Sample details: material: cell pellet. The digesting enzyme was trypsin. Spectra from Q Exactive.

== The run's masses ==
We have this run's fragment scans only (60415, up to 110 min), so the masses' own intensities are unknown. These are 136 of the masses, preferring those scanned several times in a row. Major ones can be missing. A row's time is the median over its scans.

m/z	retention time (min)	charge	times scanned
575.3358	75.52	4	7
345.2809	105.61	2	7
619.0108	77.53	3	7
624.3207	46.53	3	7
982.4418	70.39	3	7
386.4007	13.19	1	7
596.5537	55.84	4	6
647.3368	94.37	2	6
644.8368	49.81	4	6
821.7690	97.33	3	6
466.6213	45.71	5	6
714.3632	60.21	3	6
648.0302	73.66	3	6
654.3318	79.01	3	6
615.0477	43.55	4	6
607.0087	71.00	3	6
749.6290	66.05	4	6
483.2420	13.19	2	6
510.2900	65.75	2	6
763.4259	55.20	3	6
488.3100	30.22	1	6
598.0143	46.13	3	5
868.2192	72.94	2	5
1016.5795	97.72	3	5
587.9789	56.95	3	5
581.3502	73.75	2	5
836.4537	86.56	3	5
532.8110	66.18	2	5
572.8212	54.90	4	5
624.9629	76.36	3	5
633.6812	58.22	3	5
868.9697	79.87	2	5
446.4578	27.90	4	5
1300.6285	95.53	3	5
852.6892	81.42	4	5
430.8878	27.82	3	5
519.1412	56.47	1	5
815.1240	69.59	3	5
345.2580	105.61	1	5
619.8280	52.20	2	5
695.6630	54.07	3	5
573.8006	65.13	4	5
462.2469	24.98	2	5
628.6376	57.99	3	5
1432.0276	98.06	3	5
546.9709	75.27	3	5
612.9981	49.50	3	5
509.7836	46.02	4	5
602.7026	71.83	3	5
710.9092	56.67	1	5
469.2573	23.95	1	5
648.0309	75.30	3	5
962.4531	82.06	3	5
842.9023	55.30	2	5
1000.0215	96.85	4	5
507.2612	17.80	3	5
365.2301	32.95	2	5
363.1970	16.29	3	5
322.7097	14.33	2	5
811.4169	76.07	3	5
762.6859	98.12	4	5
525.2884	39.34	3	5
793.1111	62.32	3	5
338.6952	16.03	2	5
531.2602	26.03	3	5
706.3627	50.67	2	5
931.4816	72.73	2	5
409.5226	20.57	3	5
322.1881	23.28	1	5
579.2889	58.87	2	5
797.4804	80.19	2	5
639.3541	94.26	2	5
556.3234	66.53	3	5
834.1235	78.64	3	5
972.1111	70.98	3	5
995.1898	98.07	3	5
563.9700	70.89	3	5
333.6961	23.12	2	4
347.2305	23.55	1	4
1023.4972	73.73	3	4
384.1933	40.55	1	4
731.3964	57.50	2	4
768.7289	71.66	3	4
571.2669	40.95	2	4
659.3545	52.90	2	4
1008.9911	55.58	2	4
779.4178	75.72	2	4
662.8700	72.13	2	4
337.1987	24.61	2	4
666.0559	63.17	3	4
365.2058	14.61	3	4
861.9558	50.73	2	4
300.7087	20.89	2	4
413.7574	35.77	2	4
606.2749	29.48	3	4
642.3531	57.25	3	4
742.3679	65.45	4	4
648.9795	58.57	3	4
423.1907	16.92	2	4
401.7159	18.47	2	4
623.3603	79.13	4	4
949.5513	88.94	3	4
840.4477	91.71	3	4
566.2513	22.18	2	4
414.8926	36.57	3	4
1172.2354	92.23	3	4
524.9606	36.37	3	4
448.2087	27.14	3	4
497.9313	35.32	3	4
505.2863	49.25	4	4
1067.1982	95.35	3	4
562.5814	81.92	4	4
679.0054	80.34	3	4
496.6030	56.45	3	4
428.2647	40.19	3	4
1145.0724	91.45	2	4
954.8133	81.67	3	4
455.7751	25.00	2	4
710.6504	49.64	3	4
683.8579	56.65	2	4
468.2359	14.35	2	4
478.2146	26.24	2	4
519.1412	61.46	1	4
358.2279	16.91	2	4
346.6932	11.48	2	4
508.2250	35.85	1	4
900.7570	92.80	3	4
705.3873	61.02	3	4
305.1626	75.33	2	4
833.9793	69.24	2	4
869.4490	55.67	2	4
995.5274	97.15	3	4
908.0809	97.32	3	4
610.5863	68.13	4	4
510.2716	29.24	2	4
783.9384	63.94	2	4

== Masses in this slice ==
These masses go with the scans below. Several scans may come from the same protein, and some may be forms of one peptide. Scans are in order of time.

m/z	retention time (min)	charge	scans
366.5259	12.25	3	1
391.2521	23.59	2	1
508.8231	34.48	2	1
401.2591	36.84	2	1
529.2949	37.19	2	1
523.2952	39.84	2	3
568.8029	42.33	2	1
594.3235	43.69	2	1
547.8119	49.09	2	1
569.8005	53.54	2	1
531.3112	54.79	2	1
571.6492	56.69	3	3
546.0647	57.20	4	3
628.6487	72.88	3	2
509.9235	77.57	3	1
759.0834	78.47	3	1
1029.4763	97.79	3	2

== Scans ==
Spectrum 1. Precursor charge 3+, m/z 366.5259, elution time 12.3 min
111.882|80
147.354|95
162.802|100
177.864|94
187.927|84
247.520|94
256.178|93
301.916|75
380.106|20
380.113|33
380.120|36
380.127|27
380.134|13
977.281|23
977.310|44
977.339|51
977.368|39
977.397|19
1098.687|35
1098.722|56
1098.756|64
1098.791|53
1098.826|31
What each peak is: no ion series assigned
Match: no reliable match

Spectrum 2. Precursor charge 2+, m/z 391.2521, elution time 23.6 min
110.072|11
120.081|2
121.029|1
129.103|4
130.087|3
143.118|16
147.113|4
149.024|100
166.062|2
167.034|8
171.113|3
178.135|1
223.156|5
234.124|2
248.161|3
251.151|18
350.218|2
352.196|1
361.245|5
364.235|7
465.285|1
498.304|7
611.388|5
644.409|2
What each peak is: y1 147.113, y2 248.161, y3 361.245, y4 498.304, y5 611.388, b2 171.113, y1-H2O 129.103, y1-NH3 130.087, a2 143.118, int VLH 350.218, int HLT 352.196, int LHL 364.235, int LHLT 465.285, Imm-H 110.072
Match: AVLHLTK
P(correct): 0.99
Protein: Thioredoxin (trxA, A0A0B7GX02, Treponema phagedenis)

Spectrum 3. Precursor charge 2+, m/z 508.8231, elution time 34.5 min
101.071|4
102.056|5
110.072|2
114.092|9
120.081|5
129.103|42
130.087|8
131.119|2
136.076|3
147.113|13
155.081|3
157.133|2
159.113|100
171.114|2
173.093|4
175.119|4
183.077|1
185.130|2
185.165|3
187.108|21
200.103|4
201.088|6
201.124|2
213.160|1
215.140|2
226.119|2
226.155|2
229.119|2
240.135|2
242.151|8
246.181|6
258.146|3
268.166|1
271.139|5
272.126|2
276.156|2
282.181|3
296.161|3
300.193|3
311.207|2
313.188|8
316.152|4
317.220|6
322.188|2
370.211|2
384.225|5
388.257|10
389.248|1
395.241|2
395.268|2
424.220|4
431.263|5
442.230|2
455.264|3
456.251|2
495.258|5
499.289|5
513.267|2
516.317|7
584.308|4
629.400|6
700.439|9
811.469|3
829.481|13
What each peak is: y1 147.113, y2 276.156, y1-H2O 129.103, y1-NH3 130.087, y2-H2O 258.146, b3-H2O 311.207, Imm-E 102.056
Match: SKIVSLIEK
P(correct): 0.90
Protein: Thioredoxin (trxA, A0A0B7GX02, Treponema phagedenis)
Likely interfering peptide: SVEALQAAVK [z=2] - b2 187.108, y2 246.181, b3 316.152, y3 317.220, y4 388.257, y5 516.317, y6 629.400, y7 700.439, y8 829.481

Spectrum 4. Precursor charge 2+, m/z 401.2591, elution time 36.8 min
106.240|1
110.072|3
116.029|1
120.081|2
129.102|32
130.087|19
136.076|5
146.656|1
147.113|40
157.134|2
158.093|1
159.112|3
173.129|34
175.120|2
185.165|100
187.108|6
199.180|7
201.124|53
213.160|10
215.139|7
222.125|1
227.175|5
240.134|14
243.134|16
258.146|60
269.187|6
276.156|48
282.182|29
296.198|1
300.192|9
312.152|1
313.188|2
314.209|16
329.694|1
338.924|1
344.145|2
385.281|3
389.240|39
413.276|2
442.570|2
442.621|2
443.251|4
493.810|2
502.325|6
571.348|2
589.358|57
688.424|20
What each peak is: y1 147.113, y2 276.156, y3 389.240, y4 502.325, y5 589.358, y6 688.424, b2 213.160, b3 300.192, b4 413.276, y1-H2O 129.102, y1-NH3 130.087, y2-H2O 258.146, y5-H2O 571.348, b3-H2O 282.182, a2 185.165, a4 385.281, int VS-CO 159.112, int SL-CO 173.129, int VS 187.108, int LI-CO 199.180, int SL 201.124, int IE-CO 215.139, int LI 227.175, int IE 243.134, int SLI-H2O 296.198, int SLI 314.209, int SLIE 443.251
Match: IVSLIEK
P(correct): 0.99
Protein: Thioredoxin (trxA, A0A0B7GX02, Treponema phagedenis)

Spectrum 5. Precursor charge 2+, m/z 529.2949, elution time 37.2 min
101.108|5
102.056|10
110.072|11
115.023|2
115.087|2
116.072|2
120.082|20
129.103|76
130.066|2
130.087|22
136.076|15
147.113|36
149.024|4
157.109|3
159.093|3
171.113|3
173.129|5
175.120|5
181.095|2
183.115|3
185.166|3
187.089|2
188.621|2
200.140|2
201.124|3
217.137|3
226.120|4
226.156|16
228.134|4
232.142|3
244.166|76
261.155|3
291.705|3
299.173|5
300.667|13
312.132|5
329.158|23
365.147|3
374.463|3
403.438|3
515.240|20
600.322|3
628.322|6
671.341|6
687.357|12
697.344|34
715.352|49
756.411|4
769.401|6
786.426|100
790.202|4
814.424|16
What each peak is: y1 147.113, y2 244.166, b3 329.158, b4 515.240, b5 628.322, b6 715.352, b7 814.424, y1-H2O 129.103, y1-NH3 130.087, y2-H2O 226.156, b3-NH3 312.132, b6-H2O 697.344, a6 687.357, a7 786.426, int IS-CO 173.129, int IS-H2O 183.115, int IS 201.124, Imm-K 101.108, Imm-W 159.093
Match: RGDWISVPK
P(correct): 0.99
Protein: Mechanosensitive ion channel family protein (FUT82_05795, A0AAE6ISR3, Treponema phagedenis)

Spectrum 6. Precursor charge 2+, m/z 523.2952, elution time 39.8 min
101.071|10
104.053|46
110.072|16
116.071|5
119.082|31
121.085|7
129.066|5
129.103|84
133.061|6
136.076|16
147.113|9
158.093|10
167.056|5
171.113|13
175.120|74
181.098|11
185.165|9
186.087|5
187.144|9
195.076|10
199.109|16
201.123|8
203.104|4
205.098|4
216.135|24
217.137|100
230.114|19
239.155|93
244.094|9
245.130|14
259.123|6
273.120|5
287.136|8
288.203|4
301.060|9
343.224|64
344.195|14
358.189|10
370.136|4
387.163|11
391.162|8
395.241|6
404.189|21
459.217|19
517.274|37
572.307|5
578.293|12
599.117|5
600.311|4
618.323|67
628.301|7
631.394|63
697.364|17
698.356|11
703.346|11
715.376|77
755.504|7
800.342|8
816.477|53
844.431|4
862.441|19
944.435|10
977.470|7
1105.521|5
What each peak is: y1 175.120, y2 288.203, y5 631.394, y7 816.477, b2 230.114, b3 287.136, y1-NH3 158.093, Imm-Q 101.071
Match: TQGQPFVLR
P(correct): 0.98
Protein: Tetratricopeptide repeat protein (FUT82_16305, A0A0B7H1E2, Treponema phagedenis)
Likely interfering peptide: MISKQDFPTINDR [z=3] - y3 404.189, y4 517.274, y5 618.323, b6 703.346, y6 715.376, y7 862.441, y8 977.470

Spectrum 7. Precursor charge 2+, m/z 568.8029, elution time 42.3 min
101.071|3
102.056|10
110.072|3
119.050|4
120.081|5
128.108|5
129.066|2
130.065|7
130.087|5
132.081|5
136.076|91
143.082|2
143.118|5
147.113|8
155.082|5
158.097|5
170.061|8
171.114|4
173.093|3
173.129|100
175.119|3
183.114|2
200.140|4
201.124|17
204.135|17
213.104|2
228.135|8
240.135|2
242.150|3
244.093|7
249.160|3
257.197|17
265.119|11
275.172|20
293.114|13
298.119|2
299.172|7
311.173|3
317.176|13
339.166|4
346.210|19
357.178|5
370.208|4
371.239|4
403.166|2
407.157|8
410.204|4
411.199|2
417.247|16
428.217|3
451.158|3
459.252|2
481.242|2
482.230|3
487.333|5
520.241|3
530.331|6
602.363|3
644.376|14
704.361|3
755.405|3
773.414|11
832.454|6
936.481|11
What each peak is: y1 147.113, y2 204.135, y3 275.172, y4 346.210, y5 417.247, y6 530.331, y7 644.376, y8 773.414, y9 936.481, b2 201.124, y1-NH3 130.087, y8-H2O 755.405, b2-H2O 183.114, a2 173.129, int AG-CO 101.071, int AG 129.066, int AA 143.082, int NL-CO 200.140, int NL 228.135, int EN 244.093, int YE-CO 265.119, int YE 293.114, int NLA 299.172, int ENL-H2O 339.166, int ENL 357.178, int NLAA 370.208, int YEN 407.157, int ENLA 428.217, int LYEN 520.241, Imm-E 102.056, Imm-Y 136.076
Match: SLYENLAAAGK
P(correct): 0.99
Protein: Tetratricopeptide repeat protein (FUT82_16305, A0A0B7H1E2, Treponema phagedenis)

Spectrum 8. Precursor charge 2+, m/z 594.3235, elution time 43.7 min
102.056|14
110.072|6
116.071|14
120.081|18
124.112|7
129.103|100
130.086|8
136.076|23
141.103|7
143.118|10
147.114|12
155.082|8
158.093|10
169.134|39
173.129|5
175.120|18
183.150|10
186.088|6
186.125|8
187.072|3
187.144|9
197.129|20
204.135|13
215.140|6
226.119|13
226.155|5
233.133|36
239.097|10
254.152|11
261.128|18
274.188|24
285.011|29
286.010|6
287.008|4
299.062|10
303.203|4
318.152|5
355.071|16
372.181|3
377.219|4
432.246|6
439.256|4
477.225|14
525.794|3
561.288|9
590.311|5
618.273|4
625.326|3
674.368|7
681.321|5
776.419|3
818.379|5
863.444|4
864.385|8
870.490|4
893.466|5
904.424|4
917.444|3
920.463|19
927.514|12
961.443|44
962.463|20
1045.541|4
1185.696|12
What each peak is: y1 147.114, y2 204.135, y3 303.203, y4 432.246, y5 561.288, y6 674.368, y8 870.490, y9 927.514, b2 261.128, b3 318.152, y1-H2O 129.103, y1-NH3 130.086, y2-H2O 186.125, b2-CH4SO 197.129, b3-CH4SO 254.152, a2 233.133, Imm-E 102.056
Match: M[+15.9949]LGPVIEEVGK
P(correct): 0.99
Protein: Thioredoxin (trxA, A0A0B7GX02, Treponema phagedenis)

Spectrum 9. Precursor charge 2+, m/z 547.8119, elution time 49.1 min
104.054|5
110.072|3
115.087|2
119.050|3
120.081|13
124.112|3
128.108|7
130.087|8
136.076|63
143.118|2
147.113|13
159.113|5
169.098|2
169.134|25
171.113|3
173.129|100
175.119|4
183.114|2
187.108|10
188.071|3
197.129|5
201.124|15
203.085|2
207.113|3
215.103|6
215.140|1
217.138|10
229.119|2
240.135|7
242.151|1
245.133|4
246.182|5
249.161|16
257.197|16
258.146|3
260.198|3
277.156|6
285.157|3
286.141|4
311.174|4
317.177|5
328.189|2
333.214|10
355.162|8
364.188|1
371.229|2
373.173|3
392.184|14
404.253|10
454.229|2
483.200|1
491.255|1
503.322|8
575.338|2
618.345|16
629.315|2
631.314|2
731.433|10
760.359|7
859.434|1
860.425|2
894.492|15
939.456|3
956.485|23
What each peak is: y1 147.113, y2 246.182, y3 333.214, y4 404.253, y5 503.322, y6 618.345, y7 731.433, y8 894.492, b2 201.124, b3 364.188, y1-NH3 130.087, b2-H2O 183.114, a2 173.129, int VA-CO 143.118, int SV-CO 159.113, int SV-H2O 169.098, int VA 171.113, int SV 187.108, int DV 215.103, int LD 229.119, int VAS-H2O 240.135, int IY-CO 249.161, int VAS 258.146, int IY 277.156, int DVA 286.141, int LDV 328.189, int DVAS 373.173, int YLD 392.184, Imm-Y 136.076
Match: SIYLDVASVK
P(correct): 0.99
Protein: Mechanosensitive ion channel family protein (FUT82_05795, A0AAE6ISR3, Treponema phagedenis)

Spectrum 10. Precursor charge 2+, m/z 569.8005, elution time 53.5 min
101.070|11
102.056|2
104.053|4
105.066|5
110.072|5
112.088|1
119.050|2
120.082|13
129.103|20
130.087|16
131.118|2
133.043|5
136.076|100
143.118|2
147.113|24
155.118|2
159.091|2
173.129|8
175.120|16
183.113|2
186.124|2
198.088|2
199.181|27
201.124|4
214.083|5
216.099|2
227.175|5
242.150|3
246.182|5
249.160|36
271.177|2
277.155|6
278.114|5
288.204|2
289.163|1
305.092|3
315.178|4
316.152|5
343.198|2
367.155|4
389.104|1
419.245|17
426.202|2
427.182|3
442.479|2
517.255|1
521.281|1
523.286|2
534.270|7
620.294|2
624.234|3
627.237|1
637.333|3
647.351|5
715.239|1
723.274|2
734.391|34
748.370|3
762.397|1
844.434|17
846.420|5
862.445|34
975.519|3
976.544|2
What each peak is: y1 175.120, y2 288.204, y3 419.245, y4 534.270, y5 647.351, y6 734.391, y7 862.445, y8 975.519, b2 277.155, y2-NH3 271.177, y5-H2O 2+ 315.178, y7-H2O 844.434, a2 249.160, int SL-CO 173.129, int SL-H2O 183.113, int QS-H2O 198.088, int SL 201.124, int QS 216.099, int LQ 242.150, int SLD 316.152, Imm-Q 101.070, Imm-M 104.053, Imm-R-NH3 112.088, Imm-Y 136.076
Match: YLQSLDMLR
P(correct): 0.99
Protein: Mechanosensitive ion channel family protein (FUT82_05795, A0AAE6ISR3, Treponema phagedenis)

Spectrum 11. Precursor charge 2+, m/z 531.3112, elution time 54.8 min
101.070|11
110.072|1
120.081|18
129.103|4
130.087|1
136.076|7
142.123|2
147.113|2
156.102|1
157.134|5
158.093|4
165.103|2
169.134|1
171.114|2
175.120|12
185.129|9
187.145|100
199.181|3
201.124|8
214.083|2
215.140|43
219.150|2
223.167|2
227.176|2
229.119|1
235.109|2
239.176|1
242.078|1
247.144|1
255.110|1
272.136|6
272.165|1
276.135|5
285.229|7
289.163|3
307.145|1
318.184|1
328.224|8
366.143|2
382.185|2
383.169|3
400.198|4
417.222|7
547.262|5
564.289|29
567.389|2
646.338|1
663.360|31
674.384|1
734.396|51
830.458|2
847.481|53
What each peak is: y1 175.120, y2 289.163, y3 417.222, y4 564.289, y5 663.360, y6 734.396, y7 847.481, b2 215.140, b3 328.224, y1-NH3 158.093, y2-NH3 272.136, y3-NH3 400.198, y4-NH3 547.262, y5-NH3 646.338, y7-NH3 830.458, a2 187.145, int LA-CO 157.134, int AV 171.114, int LA 185.129, int LL-CO 199.181, int VF-CO 219.150, int LL 227.176, int VF 247.144, int FQ 276.135, int AVF 318.184, Imm-Q 101.070, Imm-F 120.081
Match: TLLAVFQNR
P(correct): 0.99
Protein: NAD(P)H-dependent oxidoreductase (FUT82_05885, A0A0B7GUS3, Treponema phagedenis)

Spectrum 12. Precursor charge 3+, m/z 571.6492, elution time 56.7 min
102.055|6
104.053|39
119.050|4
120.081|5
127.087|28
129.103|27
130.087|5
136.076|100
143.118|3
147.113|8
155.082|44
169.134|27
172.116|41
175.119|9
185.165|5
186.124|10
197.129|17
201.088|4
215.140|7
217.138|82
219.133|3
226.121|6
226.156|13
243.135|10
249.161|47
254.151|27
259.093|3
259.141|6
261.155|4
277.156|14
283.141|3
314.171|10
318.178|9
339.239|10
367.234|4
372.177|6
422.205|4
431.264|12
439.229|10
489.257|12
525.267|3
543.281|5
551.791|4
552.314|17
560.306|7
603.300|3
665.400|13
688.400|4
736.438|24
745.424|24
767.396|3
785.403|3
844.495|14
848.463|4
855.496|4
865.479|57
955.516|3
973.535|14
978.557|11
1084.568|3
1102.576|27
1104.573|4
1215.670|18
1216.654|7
What each peak is: y1 147.113, y2 261.155, y3 318.178, y4 431.264, y5 560.306, y6 688.400, y7 745.424, y8 844.495, y9 973.535, y10 1102.576, y10 2+ 551.791, y11 1215.670, y1-H2O 129.103, y1-NH3 130.087, y5-NH3 543.281, y9-H2O 955.516, y10-H2O 1084.568, a2 217.138, int GPV 254.151, int LGPV 367.234, int IEE 372.177, Imm-E 102.055, Imm-M 104.053
Match: MLGPVIEEVGKEIGNK
P(correct): 0.99
Protein: Thioredoxin (trxA, A0A0B7GX02, Treponema phagedenis)
Likely interfering peptide: YLEALLYTR [z=2] - y1 175.119, b2 277.156, y3 439.229, y4 552.314, y5 665.400, y6 736.438, y7 865.479

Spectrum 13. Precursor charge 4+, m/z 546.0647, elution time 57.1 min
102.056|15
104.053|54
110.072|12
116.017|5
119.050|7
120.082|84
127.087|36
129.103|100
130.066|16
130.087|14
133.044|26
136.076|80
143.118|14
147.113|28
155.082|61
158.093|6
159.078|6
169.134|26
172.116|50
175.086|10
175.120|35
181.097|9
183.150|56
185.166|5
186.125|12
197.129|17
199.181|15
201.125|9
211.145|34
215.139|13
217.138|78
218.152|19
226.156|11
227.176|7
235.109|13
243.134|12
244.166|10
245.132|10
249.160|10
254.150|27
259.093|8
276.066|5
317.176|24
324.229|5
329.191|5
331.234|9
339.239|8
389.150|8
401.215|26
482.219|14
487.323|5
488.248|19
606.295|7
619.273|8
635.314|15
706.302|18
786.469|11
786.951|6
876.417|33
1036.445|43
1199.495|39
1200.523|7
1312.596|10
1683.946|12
What each peak is: y1 147.113, y2 218.152, y3 331.234, y5 487.323, y5 2+ 244.166, b2 245.132, y1-H2O 129.103, y1-NH3 130.087, y2-NH3 201.125, a2 217.138, Imm-E 102.056, Imm-M 104.053
Match: MLGPVIEEVGKEIGNKGVIAK
P(correct): 0.90
Protein: Thioredoxin (trxA, A0A0B7GX02, Treponema phagedenis)
Likely interfering peptide: LPLLYC[+57.0215]GLSHC[+57.0215]FR [z=3] - y1 175.120, b2 211.145, b3 324.229, y3 482.219, y4 619.273, y7 876.417, y8 1036.445, y10 1312.596

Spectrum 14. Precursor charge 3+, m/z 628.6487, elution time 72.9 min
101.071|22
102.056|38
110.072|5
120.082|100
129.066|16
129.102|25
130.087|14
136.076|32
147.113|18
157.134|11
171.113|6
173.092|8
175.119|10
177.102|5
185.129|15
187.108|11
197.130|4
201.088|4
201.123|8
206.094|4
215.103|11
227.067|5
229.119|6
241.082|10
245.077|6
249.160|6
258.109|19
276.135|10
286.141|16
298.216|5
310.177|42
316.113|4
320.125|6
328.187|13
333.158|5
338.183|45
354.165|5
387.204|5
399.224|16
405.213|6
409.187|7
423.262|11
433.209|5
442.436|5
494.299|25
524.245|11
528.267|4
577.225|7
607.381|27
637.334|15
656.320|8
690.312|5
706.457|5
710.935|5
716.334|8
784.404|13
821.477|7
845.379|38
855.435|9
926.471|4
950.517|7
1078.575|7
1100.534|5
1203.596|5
What each peak is: y1 175.119, y2 338.183, y4 524.245, y5 637.334, y6 784.404, y7 855.435, y8 926.471, b2 201.088, b6 716.334, b7 845.379, b10 1100.534, a2 173.092, Imm-E 102.056, Imm-F 120.082, Imm-Y 136.076
Match: AERFPDELAAFLADYR
P(correct): 0.99
Protein: NAD(P)H-dependent oxidoreductase (FUT82_05885, A0A0B7GUS3, Treponema phagedenis)
Likely interfering peptide: IDGFQELGAEDVLAIYK [z=3] - y1 147.113, b2 229.119, b3 286.141, y2 310.177, y3 423.262, b4 433.209, y4 494.299, y5 607.381, b6 690.312, y7 821.477, y8 950.517, y10 1078.575

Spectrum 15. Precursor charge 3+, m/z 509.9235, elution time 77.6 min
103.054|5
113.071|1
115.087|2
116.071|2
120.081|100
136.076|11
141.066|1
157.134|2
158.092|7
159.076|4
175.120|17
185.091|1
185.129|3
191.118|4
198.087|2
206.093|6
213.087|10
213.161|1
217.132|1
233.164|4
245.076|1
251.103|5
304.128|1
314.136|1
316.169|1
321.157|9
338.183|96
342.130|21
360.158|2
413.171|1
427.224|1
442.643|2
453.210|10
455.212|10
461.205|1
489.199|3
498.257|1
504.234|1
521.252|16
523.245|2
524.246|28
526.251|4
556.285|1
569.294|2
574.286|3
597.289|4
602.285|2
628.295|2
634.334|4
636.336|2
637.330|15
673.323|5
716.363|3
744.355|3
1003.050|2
Relative to scan 14, this peptide measures about 356.18 Da lighter. Recurring here: that scan's y1, y2, y4 and y5. Moved by the same mass: that scan's b6 to 360.158 (b3 here), b7 to 489.199 (b4 here), b10 to 744.355 (b7 here).
What each peak is: y1 175.120, y2 338.183, y3 453.210, y4 524.246, y5 637.330, b3 360.158, b4 489.199, b5 602.285, b6 673.323, b7 744.355, y1-NH3 158.092, y2-NH3 321.157, a2 217.132, a4 461.205, a5 574.286, a7 716.363, int LA-CO 157.134, int PD-CO 185.091, int LA 185.129, int PD 213.087, int DE 245.076, int PDE 342.130, int PDEL 455.212, int PDELA 526.251, int PDELAA 597.289, Imm-F 120.081, Imm-Y 136.076
Match: FPDELAAFLADYR
P(correct): 0.99
Protein: NAD(P)H-dependent oxidoreductase (FUT82_05885, A0A0B7GUS3, Treponema phagedenis)

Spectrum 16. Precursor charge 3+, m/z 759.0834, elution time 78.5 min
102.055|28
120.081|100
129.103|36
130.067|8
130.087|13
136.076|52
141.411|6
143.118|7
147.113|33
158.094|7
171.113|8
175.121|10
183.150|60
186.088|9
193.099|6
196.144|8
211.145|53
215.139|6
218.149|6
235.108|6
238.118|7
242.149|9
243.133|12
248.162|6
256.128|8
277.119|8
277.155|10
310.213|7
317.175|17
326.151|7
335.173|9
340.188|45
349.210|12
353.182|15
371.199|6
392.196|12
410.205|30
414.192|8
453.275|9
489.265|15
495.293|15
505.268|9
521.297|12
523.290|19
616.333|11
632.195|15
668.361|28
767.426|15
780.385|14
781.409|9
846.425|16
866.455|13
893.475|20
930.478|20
What each peak is: y1 147.113, y2 248.162, y3 349.210, y5 521.297, y6 668.361, y7 767.426, y8 930.478, b2 242.149, b3 371.199, b8 780.385, b9 893.475, y1-H2O 129.103, y1-NH3 130.087, b3-H2O 353.182, int GPT-H2O 238.118, int GPT 256.128, int LEP 340.188, int YVF 410.205, int IPLE 453.275, int EIYV 505.268, int IYVF 523.290, int PLEIY 616.333, Imm-E 102.055, Imm-F 120.081, Imm-Y 136.076
Match: QLEPGPTGIPLEIYVFTATTK
P(correct): 0.99
Protein: Mechanosensitive ion channel family protein (FUT82_05795, A0AAE6ISR3, Treponema phagedenis)

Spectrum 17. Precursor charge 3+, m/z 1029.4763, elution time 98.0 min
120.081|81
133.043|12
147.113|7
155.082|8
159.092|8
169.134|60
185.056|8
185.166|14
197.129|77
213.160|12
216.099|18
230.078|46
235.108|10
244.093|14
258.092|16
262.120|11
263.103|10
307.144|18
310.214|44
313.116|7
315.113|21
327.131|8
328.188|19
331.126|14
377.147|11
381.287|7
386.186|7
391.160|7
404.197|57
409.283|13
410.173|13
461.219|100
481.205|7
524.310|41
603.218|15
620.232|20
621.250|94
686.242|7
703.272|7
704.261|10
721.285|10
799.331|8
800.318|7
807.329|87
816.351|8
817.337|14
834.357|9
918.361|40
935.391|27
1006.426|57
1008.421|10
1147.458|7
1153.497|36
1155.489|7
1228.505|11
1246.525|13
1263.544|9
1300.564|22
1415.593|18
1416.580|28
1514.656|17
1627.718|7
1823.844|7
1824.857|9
What each peak is: y1 147.113, y2 307.144, y3 404.197, y4 461.219, y5 621.250, y6 807.329, y7 935.391, y8 1006.426, y9 1153.497, y10 1300.564, y11 1415.593, y12 1514.656, b2 230.078, b3 377.147, b5 620.232, b6 721.285, b7 834.357, b11 1263.544, y3-H2O 386.186, y7-NH3 918.361, b6-H2O 703.272, b6-NH3 704.261, b7-H2O 816.351, b7-NH3 817.337, b10-NH3 1147.458, b11-NH3 1246.525, int GP 155.082, int VP-CO 169.134, int VL-CO 185.166, int VP 197.129, int VL 213.160, int NT 216.099, int DF-CO 235.108, int NE 244.093, int PC[+57.0215] 258.092, int NF 262.120, int DF 263.103, int PVL 310.214, int NTD-H2O 313.116, int C[+57.0215]GP 315.113, int LVD 328.188, int NTD 331.126, int FNE 391.160, int VPVL 409.283, int DFF 410.173, int PVLVD 524.310, Imm-F 120.081, Imm-C(cam) 133.043, Imm-W 159.092
Match: DNFNETLNTDVPVLVDFFAQWC[+57.0215]GPC[+57.0215]K
P(correct): 0.99
Protein: Thioredoxin (trxA, A0A0B7GX02, Treponema phagedenis)

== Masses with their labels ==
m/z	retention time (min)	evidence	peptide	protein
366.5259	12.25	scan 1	unassigned	-
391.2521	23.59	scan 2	AVLHLTK	trxA
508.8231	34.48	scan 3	SKIVSLIEK	trxA
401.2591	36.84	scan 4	IVSLIEK	trxA
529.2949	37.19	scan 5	RGDWISVPK	Mechanosensitive ion channel family protein (A0AAE6ISR3)
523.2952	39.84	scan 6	TQGQPFVLR	Tetratricopeptide repeat protein (A0A0B7H1E2)
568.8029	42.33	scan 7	SLYENLAAAGK	Tetratricopeptide repeat protein (A0A0B7H1E2)
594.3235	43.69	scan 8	M[+15.9949]LGPVIEEVGK	trxA
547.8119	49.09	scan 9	SIYLDVASVK	Mechanosensitive ion channel family protein (A0AAE6ISR3)
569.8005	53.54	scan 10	YLQSLDMLR	Mechanosensitive ion channel family protein (A0AAE6ISR3)
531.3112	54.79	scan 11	TLLAVFQNR	NAD(P)H-dependent oxidoreductase (A0A0B7GUS3)
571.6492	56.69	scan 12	MLGPVIEEVGKEIGNK	trxA
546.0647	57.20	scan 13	MLGPVIEEVGKEIGNKGVIAK	trxA
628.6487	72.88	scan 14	AERFPDELAAFLADYR	NAD(P)H-dependent oxidoreductase (A0A0B7GUS3)
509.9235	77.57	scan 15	FPDELAAFLADYR	NAD(P)H-dependent oxidoreductase (A0A0B7GUS3)
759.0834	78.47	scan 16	QLEPGPTGIPLEIYVFTATTK	Mechanosensitive ion channel family protein (A0AAE6ISR3)
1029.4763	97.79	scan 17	DNFNETLNTDVPVLVDFFAQWC[+57.0215]GPC[+57.0215]K	trxA

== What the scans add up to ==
- Scans 2, 3, 4, 8, 12, 13 and 17: 7 peptides of Thioredoxin (trxA, A0A0B7GX02, Treponema phagedenis). These scans cover residues 2-55 and 95-103 of its 105 residues.
- Scans 5, 9, 10 and 16: 4 peptides of Mechanosensitive ion channel family protein (FUT82_05795, A0AAE6ISR3, Treponema phagedenis). These scans cover residues 200-208, 262-271, 328-336 and 345-365 of its 408 residues.
- Scans 6 and 7: 2 peptides of Tetratricopeptide repeat protein (FUT82_16305, A0A0B7H1E2, Treponema phagedenis). These scans cover residues 300-310 and 470-478 of its 593 residues.
- Scans 11, 14 and 15: 3 peptides of NAD(P)H-dependent oxidoreductase (FUT82_05885, A0A0B7GUS3, Treponema phagedenis). These scans cover residues 6-14 and 103-118 of its 211 residues.